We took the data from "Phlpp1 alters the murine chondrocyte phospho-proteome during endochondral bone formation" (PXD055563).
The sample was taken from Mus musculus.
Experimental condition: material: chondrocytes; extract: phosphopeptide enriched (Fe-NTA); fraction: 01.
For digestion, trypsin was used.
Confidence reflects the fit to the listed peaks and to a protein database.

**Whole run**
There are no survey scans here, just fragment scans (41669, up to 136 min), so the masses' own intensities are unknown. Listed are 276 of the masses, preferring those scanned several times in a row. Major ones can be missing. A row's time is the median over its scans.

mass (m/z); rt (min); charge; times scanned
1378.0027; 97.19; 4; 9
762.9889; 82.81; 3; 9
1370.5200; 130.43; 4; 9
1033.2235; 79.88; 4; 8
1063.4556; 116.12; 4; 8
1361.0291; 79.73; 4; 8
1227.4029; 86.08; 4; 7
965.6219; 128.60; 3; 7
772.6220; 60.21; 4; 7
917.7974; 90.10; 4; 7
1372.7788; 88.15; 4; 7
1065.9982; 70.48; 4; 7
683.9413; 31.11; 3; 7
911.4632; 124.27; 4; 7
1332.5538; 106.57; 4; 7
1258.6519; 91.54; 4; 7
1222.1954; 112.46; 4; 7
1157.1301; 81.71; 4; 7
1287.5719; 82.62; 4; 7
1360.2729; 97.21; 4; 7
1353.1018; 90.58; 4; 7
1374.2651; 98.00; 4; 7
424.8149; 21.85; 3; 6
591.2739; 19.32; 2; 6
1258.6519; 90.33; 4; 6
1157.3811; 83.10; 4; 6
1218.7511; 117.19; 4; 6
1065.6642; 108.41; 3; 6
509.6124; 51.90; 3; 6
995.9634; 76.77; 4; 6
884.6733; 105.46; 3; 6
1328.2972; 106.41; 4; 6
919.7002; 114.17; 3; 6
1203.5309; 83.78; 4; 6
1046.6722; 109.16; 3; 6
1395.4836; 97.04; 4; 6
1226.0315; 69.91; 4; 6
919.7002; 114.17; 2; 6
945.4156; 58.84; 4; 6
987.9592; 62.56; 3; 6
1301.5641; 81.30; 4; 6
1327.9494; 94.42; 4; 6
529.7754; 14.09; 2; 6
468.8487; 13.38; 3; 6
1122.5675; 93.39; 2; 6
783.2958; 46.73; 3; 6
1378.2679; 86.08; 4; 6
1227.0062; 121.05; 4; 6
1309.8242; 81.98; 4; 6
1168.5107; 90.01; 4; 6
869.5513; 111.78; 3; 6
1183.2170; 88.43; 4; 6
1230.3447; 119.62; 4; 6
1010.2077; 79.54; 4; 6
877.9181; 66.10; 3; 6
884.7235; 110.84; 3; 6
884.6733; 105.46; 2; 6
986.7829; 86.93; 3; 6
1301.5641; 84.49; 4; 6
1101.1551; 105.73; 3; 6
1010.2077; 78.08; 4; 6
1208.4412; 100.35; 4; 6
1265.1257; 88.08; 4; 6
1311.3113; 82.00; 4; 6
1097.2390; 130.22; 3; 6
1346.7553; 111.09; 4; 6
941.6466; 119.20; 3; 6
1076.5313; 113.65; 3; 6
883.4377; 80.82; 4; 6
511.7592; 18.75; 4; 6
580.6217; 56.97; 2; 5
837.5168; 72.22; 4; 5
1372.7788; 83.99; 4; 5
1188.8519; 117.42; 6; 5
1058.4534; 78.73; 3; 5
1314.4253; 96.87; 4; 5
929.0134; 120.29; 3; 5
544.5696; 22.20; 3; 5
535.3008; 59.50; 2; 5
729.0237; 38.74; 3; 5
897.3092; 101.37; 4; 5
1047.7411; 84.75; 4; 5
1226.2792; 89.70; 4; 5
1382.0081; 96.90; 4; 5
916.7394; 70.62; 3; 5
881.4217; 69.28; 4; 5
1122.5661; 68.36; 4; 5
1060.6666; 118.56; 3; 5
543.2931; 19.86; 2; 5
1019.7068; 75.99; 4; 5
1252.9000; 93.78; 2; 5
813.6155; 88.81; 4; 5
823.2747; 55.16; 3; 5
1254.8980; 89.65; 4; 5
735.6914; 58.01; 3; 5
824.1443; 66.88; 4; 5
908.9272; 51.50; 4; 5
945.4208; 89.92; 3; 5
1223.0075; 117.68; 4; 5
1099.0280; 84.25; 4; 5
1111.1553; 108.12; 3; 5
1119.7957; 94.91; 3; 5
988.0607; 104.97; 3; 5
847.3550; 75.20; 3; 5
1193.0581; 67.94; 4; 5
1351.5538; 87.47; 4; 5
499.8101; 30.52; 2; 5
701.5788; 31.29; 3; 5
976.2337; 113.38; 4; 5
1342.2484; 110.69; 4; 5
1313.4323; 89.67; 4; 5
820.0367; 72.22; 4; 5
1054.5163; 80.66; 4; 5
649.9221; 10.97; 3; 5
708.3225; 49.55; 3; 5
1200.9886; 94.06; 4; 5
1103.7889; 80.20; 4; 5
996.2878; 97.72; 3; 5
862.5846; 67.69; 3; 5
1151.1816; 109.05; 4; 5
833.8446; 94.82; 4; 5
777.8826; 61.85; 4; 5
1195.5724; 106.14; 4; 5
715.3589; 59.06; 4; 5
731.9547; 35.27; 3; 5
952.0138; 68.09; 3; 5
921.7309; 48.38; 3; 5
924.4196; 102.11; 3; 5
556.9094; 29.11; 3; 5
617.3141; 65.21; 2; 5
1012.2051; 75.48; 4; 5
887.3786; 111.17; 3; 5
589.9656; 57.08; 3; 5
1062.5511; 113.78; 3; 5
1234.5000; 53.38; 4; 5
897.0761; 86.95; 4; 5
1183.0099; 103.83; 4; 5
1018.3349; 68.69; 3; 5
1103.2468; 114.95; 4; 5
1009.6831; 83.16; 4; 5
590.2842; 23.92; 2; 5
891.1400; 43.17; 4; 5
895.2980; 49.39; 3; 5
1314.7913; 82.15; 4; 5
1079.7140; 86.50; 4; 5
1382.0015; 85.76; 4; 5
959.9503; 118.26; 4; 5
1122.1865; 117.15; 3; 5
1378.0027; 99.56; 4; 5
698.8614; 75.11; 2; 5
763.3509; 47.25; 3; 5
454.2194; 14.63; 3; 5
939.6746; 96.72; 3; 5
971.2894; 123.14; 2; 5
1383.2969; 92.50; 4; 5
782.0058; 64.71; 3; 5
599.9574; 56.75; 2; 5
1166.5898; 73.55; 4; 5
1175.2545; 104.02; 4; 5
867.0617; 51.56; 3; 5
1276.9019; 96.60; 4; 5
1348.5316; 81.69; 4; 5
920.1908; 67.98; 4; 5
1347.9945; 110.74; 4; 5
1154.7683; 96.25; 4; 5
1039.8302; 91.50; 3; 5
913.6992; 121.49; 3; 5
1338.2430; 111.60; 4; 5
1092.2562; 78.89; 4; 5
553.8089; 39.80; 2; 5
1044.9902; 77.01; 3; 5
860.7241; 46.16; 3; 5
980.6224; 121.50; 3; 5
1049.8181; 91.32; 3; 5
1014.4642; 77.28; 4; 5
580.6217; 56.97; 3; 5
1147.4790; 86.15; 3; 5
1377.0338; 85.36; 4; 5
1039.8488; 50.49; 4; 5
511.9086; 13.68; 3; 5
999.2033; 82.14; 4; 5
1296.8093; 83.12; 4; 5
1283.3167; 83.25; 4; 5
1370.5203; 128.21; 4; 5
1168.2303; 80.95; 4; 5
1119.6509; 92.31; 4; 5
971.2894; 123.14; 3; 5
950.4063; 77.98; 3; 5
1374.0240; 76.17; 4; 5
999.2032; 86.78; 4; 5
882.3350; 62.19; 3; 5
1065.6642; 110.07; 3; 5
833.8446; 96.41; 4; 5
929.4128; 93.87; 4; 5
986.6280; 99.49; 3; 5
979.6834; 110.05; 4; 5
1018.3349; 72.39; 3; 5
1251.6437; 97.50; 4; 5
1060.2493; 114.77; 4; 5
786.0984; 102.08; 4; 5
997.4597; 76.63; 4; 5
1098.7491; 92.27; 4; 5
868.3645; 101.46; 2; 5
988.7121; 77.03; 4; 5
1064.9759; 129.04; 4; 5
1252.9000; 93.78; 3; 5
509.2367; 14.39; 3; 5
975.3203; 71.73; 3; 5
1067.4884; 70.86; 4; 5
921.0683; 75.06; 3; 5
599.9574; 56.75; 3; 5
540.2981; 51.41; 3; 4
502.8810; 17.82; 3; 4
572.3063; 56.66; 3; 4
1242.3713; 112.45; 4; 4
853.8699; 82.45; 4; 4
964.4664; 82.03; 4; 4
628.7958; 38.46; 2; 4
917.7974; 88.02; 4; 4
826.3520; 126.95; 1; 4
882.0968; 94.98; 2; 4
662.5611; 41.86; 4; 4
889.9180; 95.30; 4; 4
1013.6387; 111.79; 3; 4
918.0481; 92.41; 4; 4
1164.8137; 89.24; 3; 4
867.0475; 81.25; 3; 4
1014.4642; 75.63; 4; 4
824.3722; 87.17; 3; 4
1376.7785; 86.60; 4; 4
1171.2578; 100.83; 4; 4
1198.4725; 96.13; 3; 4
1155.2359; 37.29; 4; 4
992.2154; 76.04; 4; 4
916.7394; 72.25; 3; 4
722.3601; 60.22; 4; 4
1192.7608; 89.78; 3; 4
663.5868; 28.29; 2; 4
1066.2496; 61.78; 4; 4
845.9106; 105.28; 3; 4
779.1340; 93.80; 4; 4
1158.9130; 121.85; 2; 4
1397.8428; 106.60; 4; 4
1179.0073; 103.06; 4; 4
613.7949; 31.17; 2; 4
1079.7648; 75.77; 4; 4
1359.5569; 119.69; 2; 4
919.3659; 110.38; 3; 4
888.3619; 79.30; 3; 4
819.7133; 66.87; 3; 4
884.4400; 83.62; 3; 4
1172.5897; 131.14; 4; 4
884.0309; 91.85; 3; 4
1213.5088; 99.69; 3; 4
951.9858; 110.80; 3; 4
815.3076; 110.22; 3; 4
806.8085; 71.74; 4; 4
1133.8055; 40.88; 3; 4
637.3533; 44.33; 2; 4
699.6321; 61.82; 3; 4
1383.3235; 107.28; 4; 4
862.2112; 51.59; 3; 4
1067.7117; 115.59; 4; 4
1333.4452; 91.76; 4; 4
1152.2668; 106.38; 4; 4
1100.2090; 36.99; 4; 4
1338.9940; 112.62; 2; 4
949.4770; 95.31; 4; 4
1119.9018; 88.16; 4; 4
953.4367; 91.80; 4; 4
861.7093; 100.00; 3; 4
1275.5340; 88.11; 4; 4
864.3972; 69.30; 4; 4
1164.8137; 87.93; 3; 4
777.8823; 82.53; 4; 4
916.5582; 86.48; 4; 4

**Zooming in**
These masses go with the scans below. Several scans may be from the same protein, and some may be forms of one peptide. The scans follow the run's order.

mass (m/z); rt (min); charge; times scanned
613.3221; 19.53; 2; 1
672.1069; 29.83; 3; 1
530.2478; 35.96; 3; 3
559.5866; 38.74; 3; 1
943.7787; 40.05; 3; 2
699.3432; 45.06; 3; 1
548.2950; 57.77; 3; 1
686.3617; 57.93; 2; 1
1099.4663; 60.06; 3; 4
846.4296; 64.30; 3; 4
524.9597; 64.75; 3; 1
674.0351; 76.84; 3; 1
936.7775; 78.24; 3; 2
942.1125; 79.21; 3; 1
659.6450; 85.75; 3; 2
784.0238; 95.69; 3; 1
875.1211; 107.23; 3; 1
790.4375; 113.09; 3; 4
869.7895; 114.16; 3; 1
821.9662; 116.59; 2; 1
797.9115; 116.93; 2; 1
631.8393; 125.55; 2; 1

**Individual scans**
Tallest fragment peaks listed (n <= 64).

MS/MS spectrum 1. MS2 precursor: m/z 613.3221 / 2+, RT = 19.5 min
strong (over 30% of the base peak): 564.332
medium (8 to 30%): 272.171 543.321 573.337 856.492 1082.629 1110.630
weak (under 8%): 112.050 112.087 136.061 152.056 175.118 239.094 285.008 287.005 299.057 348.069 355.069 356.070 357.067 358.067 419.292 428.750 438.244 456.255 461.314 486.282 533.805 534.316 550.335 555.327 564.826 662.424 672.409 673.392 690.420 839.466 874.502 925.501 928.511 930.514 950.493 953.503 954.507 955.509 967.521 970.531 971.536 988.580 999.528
Peak assignments: y1 +R = 175.12, y2 +P = 272.17, b1 +(+304.21)-R = 461.31, b3 +QT = 690.42, y4-H3PO4 = 438.24, b3-H2O = 672.41, b3-NH3 = 673.39, b5-H3PO4 = 856.49, b5-H3PO4++ = 428.75, a3 = 662.42, precursor-H3PO4++ = 564.33, immonium R-NH3 = 112.09
Candidate: (+304.21)-RQTPS(+79.97)PR
ID confidence: 95%
Other possibilities: none found
From: Genetic suppressor element 1 (Gse1, Q3U3C9)

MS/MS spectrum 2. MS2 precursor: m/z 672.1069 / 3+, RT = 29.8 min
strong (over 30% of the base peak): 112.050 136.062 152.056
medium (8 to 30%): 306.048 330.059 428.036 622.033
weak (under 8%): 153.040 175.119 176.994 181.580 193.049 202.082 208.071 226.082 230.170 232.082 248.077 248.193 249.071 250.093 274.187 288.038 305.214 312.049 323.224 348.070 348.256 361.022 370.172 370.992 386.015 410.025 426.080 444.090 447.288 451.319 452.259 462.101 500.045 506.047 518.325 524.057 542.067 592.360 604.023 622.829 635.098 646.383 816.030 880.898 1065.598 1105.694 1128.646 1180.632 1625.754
Peak assignments: no ion series assigned
Candidate: unknown

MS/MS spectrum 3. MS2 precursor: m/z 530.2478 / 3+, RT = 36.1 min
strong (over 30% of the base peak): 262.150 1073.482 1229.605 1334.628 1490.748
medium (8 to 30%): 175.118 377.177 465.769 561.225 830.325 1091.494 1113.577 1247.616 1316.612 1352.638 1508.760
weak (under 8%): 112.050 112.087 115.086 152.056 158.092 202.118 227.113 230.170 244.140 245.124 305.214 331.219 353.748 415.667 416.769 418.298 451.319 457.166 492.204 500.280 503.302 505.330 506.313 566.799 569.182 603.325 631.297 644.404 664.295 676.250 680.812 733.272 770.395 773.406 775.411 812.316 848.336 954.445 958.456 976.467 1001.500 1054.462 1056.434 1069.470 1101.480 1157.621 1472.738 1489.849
Peak assignments: y1 +R = 175.12, y2 +S = 262.15, y3 +D = 377.18, y4 +D = 492.20, b1 +(+304.21)-I = 418.30, b2 +S = 505.33, b3++ +R = 331.22, b6++ +PGD = 465.77, b9++ +S(+79.97)DD = 664.30, y1-NH3 = 158.09, y2-H2O = 244.14, y2-NH3 = 245.12, y5-H3PO4 = 561.23, y6-H3PO4 = 676.25, y7-H3PO4 = 733.27, y8-H3PO4 = 830.33, y8-H3PO4++ = 415.67, b3-NH3 = 644.40, b7-H3PO4++ = 500.28, b9-H3PO4 = 1229.61, immonium R-NH3 = 112.09, cleaved tag = 305.21
Candidate: (+304.21)-ISRPGDS(+79.97)DDSR
ID confidence: 99%
Other possibilities: none found
From: Heterogeneous nuclear ribonucleoprotein L (Hnrnpl, Q8R081)

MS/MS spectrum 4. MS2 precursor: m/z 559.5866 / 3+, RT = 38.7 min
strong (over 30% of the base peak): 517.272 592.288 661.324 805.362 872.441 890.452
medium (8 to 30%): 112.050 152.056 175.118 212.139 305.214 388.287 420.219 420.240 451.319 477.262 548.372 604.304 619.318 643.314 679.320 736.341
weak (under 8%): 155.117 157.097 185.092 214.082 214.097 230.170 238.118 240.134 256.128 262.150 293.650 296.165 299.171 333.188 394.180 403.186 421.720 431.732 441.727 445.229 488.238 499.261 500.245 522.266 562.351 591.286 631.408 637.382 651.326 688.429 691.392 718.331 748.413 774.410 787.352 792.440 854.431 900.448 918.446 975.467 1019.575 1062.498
Peak assignments: y1 +R = 175.12, y2 +S = 262.15, y3 +A = 333.19, y4 +S = 420.22, y5 +P = 517.27, y6 +S = 604.30, y7 +G = 661.32, y8 +L = 774.41, b1 +(+304.21)-D = 420.24, b2 +G = 477.26, b3 +D = 592.29, b4 +S = 679.32, b5 +G = 736.34, y5-H2O = 499.26, y5-NH3 = 500.25, y6-H2O++ = 293.65, y7-H2O = 643.31, y10-H3PO4 = 900.45, b5-H2O = 718.33, b6-H3PO4 = 805.36, b7-H3PO4 = 918.45, b8-H3PO4 = 975.47, b9-H3PO4 = 1062.50, a4 = 651.33, internal-SP-CO = 157.10, internal-SP = 185.09, internal-PSA-H2O = 238.12, internal-PSA = 256.13, cleaved tag = 305.21
Candidate: (+304.21)-DGDSGS(+79.97)LGSPSASR
ID confidence: 99%
Other possibilities: none found
From: Sphingomyelin phosphodiesterase 3 (Smpd3, Q9JJY3)

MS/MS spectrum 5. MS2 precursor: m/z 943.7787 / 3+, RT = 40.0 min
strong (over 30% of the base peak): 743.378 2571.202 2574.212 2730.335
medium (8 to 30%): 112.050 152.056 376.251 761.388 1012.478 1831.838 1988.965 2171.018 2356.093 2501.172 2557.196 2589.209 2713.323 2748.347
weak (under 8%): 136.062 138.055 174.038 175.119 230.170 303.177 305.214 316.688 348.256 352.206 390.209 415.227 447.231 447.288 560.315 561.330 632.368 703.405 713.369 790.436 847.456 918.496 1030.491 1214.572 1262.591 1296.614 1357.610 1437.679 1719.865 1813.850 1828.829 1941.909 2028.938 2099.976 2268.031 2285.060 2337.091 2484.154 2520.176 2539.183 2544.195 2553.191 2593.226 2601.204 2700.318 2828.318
Peak assignments: y1 +R = 175.12, y3 +GA = 303.18, y4 +S = 390.21, y5 +G = 447.23, y6 +L = 560.32, b1 +(+304.21)-A = 376.25, b2 +A = 447.29, b3 +N = 561.33, b4 +A = 632.37, b5 +A = 703.41, b6 +S = 790.44, b7 +G = 847.46, b8 +A = 918.50, b18 = 1719.87, b21 +PGD = 1988.97, y9-H3PO4 = 743.38, y12-H3PO4 = 1012.48, y22-H3PO4 = 1813.85, y24-H3PO4 = 1941.91, y26-H3PO4 = 2099.98, y27-H3PO4 = 2171.02, y28-H3PO4 = 2285.06, y29-H3PO4 = 2356.09, a1 = 348.26, cleaved tag = 305.21
Candidate: (+304.21)-AANAASGAGGSSAAAGSRPGDGGS(+79.97)LGSGAR
ID confidence: 65%
Other possibilities: (+304.21)-AANAASGAGGS(+79.97)SAAAGSRPGDGGSLGSGAR - 15%; (+304.21)-AANAASGAGGSS(+79.97)AAAGSRPGDGGSLGSGAR - 10%
Positional isomers that this scan does not fully resolve.
From: Protein CDV3 (Cdv3, Q4VAA2)

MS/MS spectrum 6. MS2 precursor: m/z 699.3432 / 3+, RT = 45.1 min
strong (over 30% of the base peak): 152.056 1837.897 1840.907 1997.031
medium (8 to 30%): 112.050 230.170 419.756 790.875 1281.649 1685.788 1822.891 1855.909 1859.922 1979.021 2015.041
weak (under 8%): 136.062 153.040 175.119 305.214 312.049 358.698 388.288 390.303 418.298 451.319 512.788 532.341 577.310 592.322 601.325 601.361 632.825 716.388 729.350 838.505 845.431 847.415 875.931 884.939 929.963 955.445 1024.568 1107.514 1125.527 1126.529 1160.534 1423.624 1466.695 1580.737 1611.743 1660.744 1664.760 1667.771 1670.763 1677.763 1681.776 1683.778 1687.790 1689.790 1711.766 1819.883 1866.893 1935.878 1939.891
Peak assignments: y1 +R = 175.12, y5 = 838.51, y5++ = 419.76, y7 +GE = 1024.57, y7++ = 512.79, y8++ +E = 577.31, b1 +(+304.21)-L = 418.30, b2 +N = 532.34, y9-H2O++ = 632.83, y11-H3PO4 = 1466.70, y12-H3PO4 = 1580.74, y12-H3PO4++ = 790.88, b3-H3PO4 = 601.36, b4-H3PO4 = 716.39, b5-H3PO4 = 845.43, b8-H3PO4 = 1160.53, a1 = 390.30, cleaved tag = 305.21
Candidate: (+304.21)-LNS(+79.97)DEEGESSGK(+304.21)R
ID confidence: 90%
Other possibilities: none found
From: RNA polymerase-associated protein LEO1 (Leo1, Q5XJE5)

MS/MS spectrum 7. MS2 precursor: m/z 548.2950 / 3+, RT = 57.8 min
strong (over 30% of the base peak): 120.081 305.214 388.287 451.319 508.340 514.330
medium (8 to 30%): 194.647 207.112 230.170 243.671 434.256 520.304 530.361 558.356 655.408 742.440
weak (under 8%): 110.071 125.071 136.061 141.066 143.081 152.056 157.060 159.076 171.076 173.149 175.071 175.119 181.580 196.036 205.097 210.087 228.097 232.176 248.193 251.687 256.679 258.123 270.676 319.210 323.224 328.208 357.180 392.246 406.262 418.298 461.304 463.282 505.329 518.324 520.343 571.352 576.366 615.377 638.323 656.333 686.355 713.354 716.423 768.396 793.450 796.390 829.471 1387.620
Peak assignments: y1 +K(+304.21) = 451.32, y2 +G = 508.34, y3 +F = 655.41, y3++ = 328.21, y4 +S = 742.44, y5 +S = 829.47, b2 +(+42.01)-T(+79.97)K(+304.21) = 656.33, b3 +G = 713.35, b3++ = 357.18, b2-H3PO4 = 558.36, b2-H2O = 638.32, b3-H3PO4 = 615.38, b4-H3PO4 = 716.42, b4-H2O = 796.39, a1 = 196.04, internal-GT-H2O = 141.07, internal-SS-H2O = 157.06, internal-GT = 159.08, internal-SS = 175.07, internal-FG = 205.10, immonium F = 120.08, cleaved tag = 305.21
Candidate: (+42.01)-T(+79.97)K(+304.21)GTSSFGK(+304.21)
ID confidence: 99%
Other possibilities: none found
From: Large ribosomal subunit protein eL37 (Rpl37, Q9D823)

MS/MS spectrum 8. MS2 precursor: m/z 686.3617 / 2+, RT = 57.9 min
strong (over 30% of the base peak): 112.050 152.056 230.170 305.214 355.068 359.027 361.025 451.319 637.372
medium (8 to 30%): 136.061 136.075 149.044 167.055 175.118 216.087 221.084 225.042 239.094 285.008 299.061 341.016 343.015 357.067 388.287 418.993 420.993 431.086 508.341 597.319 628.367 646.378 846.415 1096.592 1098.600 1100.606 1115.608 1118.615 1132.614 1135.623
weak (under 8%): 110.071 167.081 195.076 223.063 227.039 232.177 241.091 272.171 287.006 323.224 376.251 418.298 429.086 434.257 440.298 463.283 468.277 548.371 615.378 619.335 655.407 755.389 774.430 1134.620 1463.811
Peak assignments: y1 +K(+304.21) = 451.32, y2 +G = 508.34, y3 +F = 655.41, b2 +(+304.21)-GT = 463.28, b4-H3PO4 = 619.34, precursor-H3PO4++ = 637.37, cleaved tag = 305.21
Candidate: (+304.21)-GTS(+79.97)SFGK(+304.21)
ID confidence: 50%
Other possibilities: (+304.21)-GTSS(+79.97)FGK(+304.21) - 40%
Positional isomers that this scan does not fully resolve.
From: Large ribosomal subunit protein eL37 (Rpl37, Q9D823)

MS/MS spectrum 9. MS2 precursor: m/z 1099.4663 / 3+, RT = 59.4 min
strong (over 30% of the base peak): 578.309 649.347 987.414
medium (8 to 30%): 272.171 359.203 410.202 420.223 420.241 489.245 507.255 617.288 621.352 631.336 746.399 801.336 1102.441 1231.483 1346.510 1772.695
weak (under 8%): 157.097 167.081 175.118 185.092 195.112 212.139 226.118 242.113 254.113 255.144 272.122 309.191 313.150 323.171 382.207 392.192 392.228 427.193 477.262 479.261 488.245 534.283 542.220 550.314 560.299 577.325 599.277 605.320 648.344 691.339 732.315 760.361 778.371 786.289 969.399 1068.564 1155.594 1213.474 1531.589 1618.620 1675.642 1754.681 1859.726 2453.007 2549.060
Peak assignments: y1 +R = 175.12, y2 +P = 272.17, y3 +S = 359.20, y4 +E = 488.25, y5 +E = 617.29, y6 +D = 732.32, b1 +(+304.21)-D = 420.24, b2 +G = 477.26, b3 +T = 578.31, b4 +A = 649.35, b5 +P = 746.40, b8 +PPQ = 1068.56, b9 +S = 1155.59, y2-NH3 = 255.14, y5-H2O = 599.28, y7-H3PO4 = 801.34, y8-H3PO4 = 987.41, y9-H3PO4 = 1102.44, y10-H3PO4 = 1231.48, y11-H3PO4 = 1346.51, y13-H3PO4 = 1531.59, y14-H3PO4 = 1618.62, y15-H3PO4 = 1675.64, y16-H3PO4 = 1772.70, y17-H3PO4 = 1859.73, y23-H3PO4 = 2453.01, b3-H2O = 560.30, b4-H2O = 631.34, a3 = 550.31, a4 = 621.35, internal-SP-CO = 157.10, internal-SP-H2O = 167.08, internal-SP = 185.09, internal-PP = 195.11, internal-PQ = 226.12, internal-SPG = 242.11, internal-SPS-H2O = 254.11, internal-SPS = 272.12, internal-PQS = 313.15, internal-PPQ = 323.17, internal-PPQS = 410.20, internal-PPPQ = 420.22, internal-PGSGQ = 427.19, internal-PPPQS = 507.26, internal-PGSGQD = 542.22
Candidate: (+304.21)-DGTAPPPQSPSSPGSGQDEDWS(+79.97)DEESPR
ID confidence: 99%
Other possibilities: none found
From: Protein kinase C and casein kinase II substrate protein 3 (Pacsin3, Q99JB8)

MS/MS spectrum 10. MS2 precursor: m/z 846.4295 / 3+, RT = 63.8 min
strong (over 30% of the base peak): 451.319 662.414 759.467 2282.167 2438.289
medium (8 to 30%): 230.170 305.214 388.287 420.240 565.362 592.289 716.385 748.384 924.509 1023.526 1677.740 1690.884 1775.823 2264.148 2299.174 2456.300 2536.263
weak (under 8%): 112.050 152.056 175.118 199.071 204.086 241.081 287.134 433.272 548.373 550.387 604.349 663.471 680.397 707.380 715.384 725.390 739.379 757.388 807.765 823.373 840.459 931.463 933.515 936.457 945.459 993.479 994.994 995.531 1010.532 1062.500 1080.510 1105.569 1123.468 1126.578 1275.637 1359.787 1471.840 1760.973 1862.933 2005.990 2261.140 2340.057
Peak assignments: y1 +K(+304.21) = 451.32, y2 +V = 550.39, y3 +L = 663.47, b1 +(+304.21)-D = 420.24, b3 +GD = 592.29, b6 +SGS = 823.37, b7 +L = 936.46, b8 +G = 993.48, b9 +S = 1080.51, y10-H3PO4 = 1359.79, y10-H3PO4++ = 680.40, y15-H3PO4 = 1760.97, y16-H3PO4++ = 924.51, y18-H3PO4++ = 1010.53, b9-H2O = 1062.50, b17-H3PO4++ = 945.46, b18-H3PO4++ = 994.99, cleaved tag = 305.21
Candidate: (+304.21)-DGDSGSLGSPSASRES(+79.97)LVK(+304.21)
ID confidence: 45%
Other possibilities: (+304.21)-DGDSGSLGSPSAS(+79.97)RESLVK(+304.21) - 30%; (+304.21)-DGDSGSLGSPS(+79.97)ASRESLVK(+304.21) - 25%
Positional isomers that this scan does not fully resolve.
From: Sphingomyelin phosphodiesterase 3 (Smpd3, Q9JJY3)

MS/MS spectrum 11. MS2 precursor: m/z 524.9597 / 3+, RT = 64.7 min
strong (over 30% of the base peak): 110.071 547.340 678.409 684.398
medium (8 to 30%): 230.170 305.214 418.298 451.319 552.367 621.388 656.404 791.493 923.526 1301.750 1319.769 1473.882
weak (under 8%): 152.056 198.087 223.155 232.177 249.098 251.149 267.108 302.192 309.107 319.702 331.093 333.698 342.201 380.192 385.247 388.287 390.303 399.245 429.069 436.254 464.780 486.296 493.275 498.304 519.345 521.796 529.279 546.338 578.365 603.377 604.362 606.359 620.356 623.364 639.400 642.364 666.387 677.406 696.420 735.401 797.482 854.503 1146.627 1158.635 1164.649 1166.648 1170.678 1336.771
Peak assignments: y1 +K(+304.21) = 451.32, y2 +T = 552.37, b1 +(+304.21)-I = 418.30, b2 +E = 547.34, b3 +H = 684.40, b4 +L = 797.48, b4++ = 399.25, b5 +G = 854.50, y3-H3PO4 = 621.39, y4-H3PO4 = 678.41, y5-H3PO4 = 791.49, y6-H3PO4++ = 464.78, b3-H2O = 666.39, b3-H2O++ = 333.70, b6-H3PO4 = 923.53, a1 = 390.30, a2 = 519.35, a3 = 656.40, internal-HL-CO = 223.16, internal-EH-H2O = 249.10, internal-HL = 251.15, internal-EH = 267.11, internal-EHL = 380.19, immonium H = 110.07, cleaved tag = 305.21
Candidate: (+304.21)-IEHLGS(+79.97)TK(+304.21)
ID confidence: 98%
Other possibilities: none found
From: Tensin-2 (Tns2, Q8CGB6)

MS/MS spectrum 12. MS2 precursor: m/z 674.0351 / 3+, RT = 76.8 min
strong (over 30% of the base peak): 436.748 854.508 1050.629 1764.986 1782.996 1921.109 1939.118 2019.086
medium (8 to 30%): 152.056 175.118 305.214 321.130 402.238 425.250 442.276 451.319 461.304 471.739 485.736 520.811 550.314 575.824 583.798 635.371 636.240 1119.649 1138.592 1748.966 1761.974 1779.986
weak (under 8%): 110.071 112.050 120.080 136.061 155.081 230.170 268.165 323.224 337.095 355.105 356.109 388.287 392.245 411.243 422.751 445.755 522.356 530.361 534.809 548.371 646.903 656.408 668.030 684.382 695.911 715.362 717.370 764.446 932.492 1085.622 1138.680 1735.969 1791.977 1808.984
Peak assignments: y1 +R = 175.12, y4 +PGL = 442.28, y6 +TL = 656.41, y8 +PT = 854.51, y10 +PV = 1050.63, b1 +(+304.21)-S = 392.25, b3 +AS = 550.31, b5++ +PR = 402.24, b6++ +S(+79.97) = 485.74, b8++ +PV = 583.80, y4-NH3 = 425.25, y11-H3PO4 = 1119.65, b6-H3PO4++ = 436.75, b8-H3PO4++ = 534.81, b11-H3PO4++ = 684.38, precursor-H2O+++ = 668.03, internal-LPG = 268.17, cleaved tag = 305.21
Candidate: (+304.21)-SASPRS(+79.97)PVPTTLPGLR
ID confidence: 99%
Other possibilities: none found
From: Tensin-2 (Tns2, Q8CGB6)

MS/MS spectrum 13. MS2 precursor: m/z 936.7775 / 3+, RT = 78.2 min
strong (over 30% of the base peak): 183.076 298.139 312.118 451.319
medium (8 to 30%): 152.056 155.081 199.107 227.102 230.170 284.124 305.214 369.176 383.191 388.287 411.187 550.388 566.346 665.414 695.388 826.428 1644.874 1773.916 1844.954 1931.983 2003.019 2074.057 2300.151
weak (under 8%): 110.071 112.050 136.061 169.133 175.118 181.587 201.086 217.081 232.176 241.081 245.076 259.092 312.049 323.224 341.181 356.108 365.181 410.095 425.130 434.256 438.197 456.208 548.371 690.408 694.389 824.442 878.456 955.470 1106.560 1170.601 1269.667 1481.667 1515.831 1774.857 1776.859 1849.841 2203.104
Peak assignments: y1 +K(+304.21) = 451.32, y2 +D = 566.35, y3 +E = 695.39, y4 +M = 826.43, y5 +E = 955.47, y6++ +K(+304.21) = 694.39, y7 +Q = 1515.83, y8 +E = 1644.87, y9 +E = 1773.92, y10 +A = 1844.95, y11 +S = 1931.98, y12 +A = 2003.02, y13 +A = 2074.06, y14 +E = 2203.10, y15 +P = 2300.15, b3 +(+42.01)-S(+79.97)AE = 410.10, b2-H3PO4 = 183.08, b3-H3PO4 = 312.12, b4-H3PO4 = 411.19, internal-PE-CO = 199.11, internal-AE = 201.09, internal-ED-CO = 217.08, internal-PE = 227.10, internal-EE-H2O = 241.08, internal-ED = 245.08, internal-EE = 259.09, internal-PEA = 298.14, internal-PEAA = 369.18, internal-PEAAS = 456.21, internal-EQK(+304.21) = 690.41, cleaved tag = 305.21
Candidate: (+42.01)-S(+79.97)AEVPEAASAEEQK(+304.21)EMEDK(+304.21)
ID confidence: 99%
Other possibilities: none found
From: cAMP-regulated phosphoprotein 19 (Arpp19, P56212)

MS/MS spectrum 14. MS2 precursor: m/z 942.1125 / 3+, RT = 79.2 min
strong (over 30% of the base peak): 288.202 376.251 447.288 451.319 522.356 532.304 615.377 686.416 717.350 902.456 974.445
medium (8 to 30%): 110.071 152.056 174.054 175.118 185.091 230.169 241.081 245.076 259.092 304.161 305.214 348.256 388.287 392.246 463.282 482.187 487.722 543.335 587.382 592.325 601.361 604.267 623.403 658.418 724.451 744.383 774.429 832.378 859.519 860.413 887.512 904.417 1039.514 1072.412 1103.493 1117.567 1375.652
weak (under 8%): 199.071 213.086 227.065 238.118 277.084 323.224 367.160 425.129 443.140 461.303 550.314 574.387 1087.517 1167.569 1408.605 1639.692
Peak assignments: y1 +R = 175.12, y2 +I = 288.20, y8 = 902.46, y9 +H = 1039.51, y10 +Q = 1167.57, b1 +(+304.21)-A = 376.25, b2 +S = 463.28, b3 +E = 592.33, b5-H3PO4 = 774.43, b6-H3PO4 = 887.51, b8-H3PO4 = 1117.57, b10-H3PO4 = 1375.65, a1 = 348.26, immonium H = 110.07, cleaved tag = 305.21
Candidate: (+304.21)-ASEIS(+79.97)IDDEELAQHPATTEDIR
ID confidence: 99%
Other possibilities: none found
From: pre-rRNA 2'-O-ribose RNA methyltransferase FTSJ3 (Ftsj3, Q9DBE9)

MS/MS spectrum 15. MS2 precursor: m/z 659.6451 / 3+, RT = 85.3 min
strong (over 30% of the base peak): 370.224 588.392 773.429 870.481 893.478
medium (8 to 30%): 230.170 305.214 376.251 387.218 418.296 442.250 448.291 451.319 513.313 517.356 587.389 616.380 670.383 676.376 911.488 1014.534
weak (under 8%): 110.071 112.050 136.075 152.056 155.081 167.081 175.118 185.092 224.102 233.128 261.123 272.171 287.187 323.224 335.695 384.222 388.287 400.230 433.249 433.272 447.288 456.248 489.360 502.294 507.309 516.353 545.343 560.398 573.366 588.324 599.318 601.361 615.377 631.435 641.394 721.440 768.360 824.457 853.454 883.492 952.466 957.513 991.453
Peak assignments: y1 +R = 175.12, y2 +P = 272.17, y3 +Q = 400.23, y4 +L = 513.31, y5 +Y = 676.38, y6 +P = 773.43, y6++ = 387.22, y7 +P = 870.48, y8 +S = 957.51, y9 +G = 1014.53, b1 +(+304.21)-A = 376.25, b2 +G = 433.27, y7-NH3 = 853.45, b3-H3PO4 = 502.29, b4-H3PO4 = 601.36, b5-H3PO4 = 768.36, internal-PG = 155.08, internal-SP-H2O = 167.08, internal-SP = 185.09, internal-PY-CO = 233.13, internal-PY = 261.12, internal-PPYLQ = 599.32, immonium Y = 136.08, cleaved tag = 305.21
Candidate: (+304.21)-AGS(+79.97)VS(+79.97)PGSPPYLQPR
ID confidence: 99%
Other possibilities: none found
From: Tensin-2 (Tns2, Q8CGB6)

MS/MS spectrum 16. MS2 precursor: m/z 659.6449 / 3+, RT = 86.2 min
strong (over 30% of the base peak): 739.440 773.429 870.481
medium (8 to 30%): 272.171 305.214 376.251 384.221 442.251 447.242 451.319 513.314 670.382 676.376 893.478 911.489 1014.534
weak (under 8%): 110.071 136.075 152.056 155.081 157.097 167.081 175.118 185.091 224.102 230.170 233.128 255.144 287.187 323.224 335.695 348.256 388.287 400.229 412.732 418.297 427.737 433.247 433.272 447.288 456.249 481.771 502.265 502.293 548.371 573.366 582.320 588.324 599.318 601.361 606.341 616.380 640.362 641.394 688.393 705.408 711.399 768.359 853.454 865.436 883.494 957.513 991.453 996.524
The same precursor as scan 15. Shared peaks include that scan's y2, y3, y4, y5, y6, y7, y8 and y9.
Peak assignments: y1 +R = 175.12, y2 +P = 272.17, y3 +Q = 400.23, y4 +L = 513.31, y5 +Y = 676.38, y6 +P = 773.43, y7 +P = 870.48, y8 +S = 957.51, y9 +G = 1014.53, b1 +(+304.21)-A = 376.25, b2 +G = 433.27, y2-NH3 = 255.14, y7-NH3 = 853.45, y9-H2O = 996.52, b3-H3PO4 = 502.29, b4-H3PO4 = 601.36, b5-H3PO4 = 768.36, a1 = 348.26, internal-PG = 155.08, internal-SP-CO = 157.10, internal-SP-H2O = 167.08, internal-SP = 185.09, internal-PYLQ = 502.27, internal-PPYLQ = 599.32, immonium Y = 136.08, cleaved tag = 305.21
Candidate: (+304.21)-AGS(+79.97)VS(+79.97)PGSPPYLQPR
ID confidence: 95%
Other possibilities: none found
From: Tensin-2 (Tns2, Q8CGB6)

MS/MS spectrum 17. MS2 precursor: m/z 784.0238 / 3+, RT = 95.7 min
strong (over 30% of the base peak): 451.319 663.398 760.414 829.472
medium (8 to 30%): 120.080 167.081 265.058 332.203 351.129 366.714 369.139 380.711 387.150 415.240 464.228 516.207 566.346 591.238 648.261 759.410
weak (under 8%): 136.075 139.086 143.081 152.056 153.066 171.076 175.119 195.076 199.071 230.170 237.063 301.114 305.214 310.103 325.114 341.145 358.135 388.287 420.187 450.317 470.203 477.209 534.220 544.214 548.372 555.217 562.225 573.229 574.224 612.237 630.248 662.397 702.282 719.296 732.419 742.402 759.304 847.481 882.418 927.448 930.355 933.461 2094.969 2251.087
Peak assignments: no ion series assigned
Candidate: none found

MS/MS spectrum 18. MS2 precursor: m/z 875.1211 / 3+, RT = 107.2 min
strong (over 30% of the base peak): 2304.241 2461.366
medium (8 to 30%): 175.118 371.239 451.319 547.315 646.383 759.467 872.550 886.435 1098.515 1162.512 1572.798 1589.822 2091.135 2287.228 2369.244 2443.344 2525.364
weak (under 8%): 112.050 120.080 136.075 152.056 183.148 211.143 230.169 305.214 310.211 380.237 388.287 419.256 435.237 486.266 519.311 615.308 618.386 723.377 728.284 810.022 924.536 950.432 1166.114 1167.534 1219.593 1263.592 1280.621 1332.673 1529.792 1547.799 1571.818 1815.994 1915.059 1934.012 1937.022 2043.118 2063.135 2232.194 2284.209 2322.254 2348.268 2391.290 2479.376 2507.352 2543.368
Peak assignments: y1 +R = 175.12, y3 +LM(+15.99) = 435.24, y7 = 950.43, y9 +PD = 1162.51, b1 +(+304.21)-N = 419.26, b2 +Q = 547.32, b3 +V = 646.38, b4 +I = 759.47, b5 +I = 872.55, y3-CH4SO = 371.24, y4-CH4SO = 486.27, y5-CH4SO = 615.31, y7-CH4SO = 886.44, y9-CH4SO = 1098.52, b16-H3PO4 = 2091.14, a3 = 618.39, internal-PLV = 310.21, internal-PDRDED = 728.28, cleaved tag = 305.21
Candidate: (+304.21)-NQVIIPLVLS(+79.97)PDRDEDLM(+15.99)R
ID confidence: 99%
Other possibilities: none found
From: Mediator of RNA polymerase II transcription subunit 8 (Med8, Q9D7W5)

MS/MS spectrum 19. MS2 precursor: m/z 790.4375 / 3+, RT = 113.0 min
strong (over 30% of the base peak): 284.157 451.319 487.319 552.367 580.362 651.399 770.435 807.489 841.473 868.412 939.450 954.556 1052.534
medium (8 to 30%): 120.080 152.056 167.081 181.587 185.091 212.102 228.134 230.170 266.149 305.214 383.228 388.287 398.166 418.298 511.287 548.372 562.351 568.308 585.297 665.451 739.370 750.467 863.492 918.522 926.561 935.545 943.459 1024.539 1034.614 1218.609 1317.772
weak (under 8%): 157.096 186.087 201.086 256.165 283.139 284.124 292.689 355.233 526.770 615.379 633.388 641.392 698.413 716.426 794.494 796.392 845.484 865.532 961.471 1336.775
Peak assignments: y1 +K(+304.21) = 451.32, y2 +E = 580.36, y3 +A = 651.40, y4 +V = 750.47, y5 +G = 807.49, y6 +Q = 935.55, y7 +V = 1034.61, y10 +PSV = 1317.77, b1 +(+304.21)-L = 418.30, b2 +S(+79.97) = 585.30, b4 +PG = 739.37, b5 +E = 868.41, b6 +A = 939.45, b7 +L = 1052.53, y2-H2O = 562.35, y3-H2O = 633.39, y6-NH3 = 918.52, b2-H3PO4 = 487.32, b4-H3PO4 = 641.39, b5-H3PO4 = 770.44, b6-H3PO4 = 841.47, b7-H3PO4 = 954.56, b9-H2O = 1218.61, b11-H3PO4 = 1336.78, a7 = 1024.54, internal-GV = 157.10, internal-PS-H2O = 167.08, internal-PS = 185.09, internal-QG = 186.09, internal-EA = 201.09, internal-VQ = 228.13, internal-PGE = 284.12, internal-PSVV = 383.23, internal-PSVVQ = 511.29, internal-PSVVQG = 568.31, cleaved tag = 305.21
Candidate: (+304.21)-LS(+79.97)PGEALPSVVQGVAEK(+304.21)
ID confidence: 99%
Other possibilities: none found
From: Tensin-2 (Tns2, Q8CGB6)

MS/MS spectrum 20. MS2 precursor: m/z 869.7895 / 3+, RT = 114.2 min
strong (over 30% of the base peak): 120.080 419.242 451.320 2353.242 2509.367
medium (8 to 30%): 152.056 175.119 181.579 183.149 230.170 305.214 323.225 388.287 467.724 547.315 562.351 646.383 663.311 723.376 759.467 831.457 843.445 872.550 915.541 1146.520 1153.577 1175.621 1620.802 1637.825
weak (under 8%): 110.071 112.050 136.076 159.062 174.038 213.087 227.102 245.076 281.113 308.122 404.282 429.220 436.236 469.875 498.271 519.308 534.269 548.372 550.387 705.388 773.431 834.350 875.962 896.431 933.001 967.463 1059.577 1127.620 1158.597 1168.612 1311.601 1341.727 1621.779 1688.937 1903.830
Against scan 18, the neutral mass is about 15.99 Da lighter. Shared peaks include scan 18's b2, b3, b4, b5 and y1. Moved by the same mass: scan 18's y3 to 419.24, y9 to 1146.52.
Peak assignments: y1 +R = 175.12, y3 +LM = 419.24, y4 +D = 534.27, y5 +E = 663.31, y7++ +RD = 467.72, y9 +PD = 1146.52, b2 +(+304.21)-NQ = 547.32, b3 +V = 646.38, b4 +I = 759.47, b5 +I = 872.55, y14-H3PO4 = 1637.83, y15-H3PO4++ = 875.96, cleaved tag = 305.21
Candidate: (+304.21)-NQVIIPLVLS(+79.97)PDRDEDLMR
ID confidence: 99%
Other possibilities: none found
From: Mediator of RNA polymerase II transcription subunit 8 (Med8, Q9D7W5)

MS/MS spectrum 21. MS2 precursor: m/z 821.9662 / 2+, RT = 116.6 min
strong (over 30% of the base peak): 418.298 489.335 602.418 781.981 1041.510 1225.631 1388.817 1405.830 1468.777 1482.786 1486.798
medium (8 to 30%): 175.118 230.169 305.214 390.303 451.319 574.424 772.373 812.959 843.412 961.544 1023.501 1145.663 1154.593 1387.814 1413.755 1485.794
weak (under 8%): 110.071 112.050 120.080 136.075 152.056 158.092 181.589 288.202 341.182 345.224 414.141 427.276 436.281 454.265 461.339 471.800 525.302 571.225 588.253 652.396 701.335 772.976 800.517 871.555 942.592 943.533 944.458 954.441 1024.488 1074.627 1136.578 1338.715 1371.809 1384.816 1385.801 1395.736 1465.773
Peak assignments: y1 +R = 175.12, y2 +L = 288.20, y3 +G = 345.22, y4 +Y(+79.97) = 588.25, y5 +L = 701.34, y6 +A = 772.37, y7 +A = 843.41, y8 +T = 944.46, y9 +P = 1041.51, y10 +L = 1154.59, y11 +A = 1225.63, b1 +(+304.21)-L = 418.30, b2 +A = 489.34, b3 +L = 602.42, b5 +PT = 800.52, b6 +A = 871.56, b7 +A = 942.59, y1-NH3 = 158.09, y4-NH3 = 571.23, y9-H2O = 1023.50, y9-NH3 = 1024.49, y10-H2O = 1136.58, a1 = 390.30, a2 = 461.34, a3 = 574.42, precursor-H3PO4++ = 772.98, precursor-H2O++ = 812.96, internal-PTAA = 341.18, internal-LY(+79.97)G = 414.14, internal-PTAAL = 454.27, immonium Y = 136.08, cleaved tag = 305.21
Candidate: (+304.21)-LALPTAALY(+79.97)GLR
ID confidence: 99%
Other possibilities: none found
From: Tensin-2 (Tns2, Q8CGB6)

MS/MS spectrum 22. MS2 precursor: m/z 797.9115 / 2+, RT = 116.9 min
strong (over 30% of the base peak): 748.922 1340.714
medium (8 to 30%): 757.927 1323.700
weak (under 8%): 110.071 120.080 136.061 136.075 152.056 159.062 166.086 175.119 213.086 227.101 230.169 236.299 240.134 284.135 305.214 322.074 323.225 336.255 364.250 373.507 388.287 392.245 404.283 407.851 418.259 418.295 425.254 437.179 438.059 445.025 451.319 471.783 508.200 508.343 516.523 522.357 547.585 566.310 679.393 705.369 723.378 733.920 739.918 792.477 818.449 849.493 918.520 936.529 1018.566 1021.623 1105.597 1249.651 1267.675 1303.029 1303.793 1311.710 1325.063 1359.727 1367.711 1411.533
Peak assignments: y1 +R = 175.12, b1 +(+304.21)-S = 392.25, b3 +SS = 566.31, b4 +L = 679.39, b5 +L = 792.48, b6 +G = 849.49, b7 +S = 936.53, y7-H3PO4 = 705.37, y8-H3PO4 = 818.45, y10-H3PO4 = 1018.57, y11-H3PO4 = 1105.60, b7-H2O = 918.52, a1 = 364.25, precursor-H3PO4++ = 748.92, immonium F = 120.08, cleaved tag = 305.21
Candidate: (+304.21)-SSSLLGSLFGS(+79.97)R
ID confidence: 85%
Other possibilities: (+304.21)-SSSLLGS(+79.97)LFGSR - 10%
Positional isomers that this scan does not fully resolve.
From: IQ motif and Sec7 domain 1 (Iqsec1, E9PUA3)

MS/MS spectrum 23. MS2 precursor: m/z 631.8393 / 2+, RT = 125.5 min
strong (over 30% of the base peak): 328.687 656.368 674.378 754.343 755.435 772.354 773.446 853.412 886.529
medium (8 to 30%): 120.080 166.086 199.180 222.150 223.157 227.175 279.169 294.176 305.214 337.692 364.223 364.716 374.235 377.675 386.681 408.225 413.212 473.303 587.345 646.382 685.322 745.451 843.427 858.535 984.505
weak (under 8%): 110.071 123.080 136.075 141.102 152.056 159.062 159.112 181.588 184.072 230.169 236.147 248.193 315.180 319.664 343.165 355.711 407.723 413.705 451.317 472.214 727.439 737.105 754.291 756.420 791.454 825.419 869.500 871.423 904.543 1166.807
Peak assignments: y1 +F = 166.09, y2 +L = 279.17, b1 +(+304.21)-S(+79.97) = 472.21, b3 +VN = 685.32, b4 +S = 772.35, b5 +V = 871.42, b6 +L = 984.51, b2-H3PO4 = 473.30, b3-H3PO4 = 587.35, b4-H3PO4 = 674.38, b4-H2O = 754.34, b5-H3PO4 = 773.45, b5-H2O = 853.41, b6-H3PO4 = 886.53, a5 = 843.43, internal-LL-CO = 199.18, internal-LL = 227.18, immonium F = 120.08, cleaved tag = 305.21
Candidate: (+304.21)-S(+79.97)VNSVLLF
ID confidence: 99%
Other possibilities: none found
From: Heterogeneous nuclear ribonucleoprotein L (Hnrnpl, Q8R081)

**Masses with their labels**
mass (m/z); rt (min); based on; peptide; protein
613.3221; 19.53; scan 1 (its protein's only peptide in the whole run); (+304.21)-RQTPS(+79.97)PR; Gse1 (rests on one peptide)
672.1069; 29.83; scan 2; not assigned; -
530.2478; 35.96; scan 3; (+304.21)-ISRPGDS(+79.97)DDSR; Hnrnpl
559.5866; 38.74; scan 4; (+304.21)-DGDSGS(+79.97)LGSPSASR; Smpd3
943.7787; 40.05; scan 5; (+304.21)-AANAASGAGGSSAAAGSRPGDGGS(+79.97)LGSGAR (site uncertain); Cdv3
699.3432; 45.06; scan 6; (+304.21)-LNS(+79.97)DEEGESSGK(+304.21)R; Leo1
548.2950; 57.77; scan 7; (+42.01)-T(+79.97)K(+304.21)GTSSFGK(+304.21); Rpl37
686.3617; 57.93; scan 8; (+304.21)-GTS(+79.97)SFGK(+304.21) (site uncertain); Rpl37
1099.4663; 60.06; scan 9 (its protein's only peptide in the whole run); (+304.21)-DGTAPPPQSPSSPGSGQDEDWS(+79.97)DEESPR; Pacsin3 (rests on one peptide)
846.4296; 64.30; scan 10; (+304.21)-DGDSGSLGSPSASRES(+79.97)LVK(+304.21) (site uncertain); Smpd3
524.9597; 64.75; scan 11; (+304.21)-IEHLGS(+79.97)TK(+304.21); Tns2
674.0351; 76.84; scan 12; (+304.21)-SASPRS(+79.97)PVPTTLPGLR; Tns2
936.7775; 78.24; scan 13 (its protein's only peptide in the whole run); (+42.01)-S(+79.97)AEVPEAASAEEQK(+304.21)EMEDK(+304.21); Arpp19 (rests on one peptide)
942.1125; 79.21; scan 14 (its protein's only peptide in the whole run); (+304.21)-ASEIS(+79.97)IDDEELAQHPATTEDIR; Ftsj3 (rests on one peptide)
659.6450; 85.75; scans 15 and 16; (+304.21)-AGS(+79.97)VS(+79.97)PGSPPYLQPR; Tns2
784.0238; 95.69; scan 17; not assigned; -
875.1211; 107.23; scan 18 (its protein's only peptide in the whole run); (+304.21)-NQVIIPLVLS(+79.97)PDRDEDLM(+15.99)R; Med8 (rests on one peptide)
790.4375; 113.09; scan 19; (+304.21)-LS(+79.97)PGEALPSVVQGVAEK(+304.21); Tns2
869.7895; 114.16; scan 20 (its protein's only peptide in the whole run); (+304.21)-NQVIIPLVLS(+79.97)PDRDEDLMR; Med8 (rests on one peptide)
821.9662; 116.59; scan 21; (+304.21)-LALPTAALY(+79.97)GLR; Tns2
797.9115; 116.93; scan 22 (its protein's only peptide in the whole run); (+304.21)-SSSLLGSLFGS(+79.97)R (site uncertain); Iqsec1 (rests on one peptide)
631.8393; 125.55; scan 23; (+304.21)-S(+79.97)VNSVLLF; Hnrnpl

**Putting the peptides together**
- Scans 3 and 23: 2 peptides of Heterogeneous nuclear ribonucleoprotein L (Hnrnpl, Q8R081). These scans cover residues 176-194 of its 586 residues.
- Scans 4 and 10: 2 peptides of Sphingomyelin phosphodiesterase 3 (Smpd3, Q9JJY3). These scans cover residues 284-302 of its 655 residues.
- Scans 7 and 8: 2 peptides of Large ribosomal subunit protein eL37 (Rpl37, Q9D823). These scans cover residues 2-10 of its 97 residues.
- Scans 11, 12, 15, 16, 19 and 21: 5 peptides of Tensin-2 (Tns2, Q8CGB6). These scans cover residues 97-104, 697-708, 828-842, 940-956 and 998-1013 of its 1400 residues.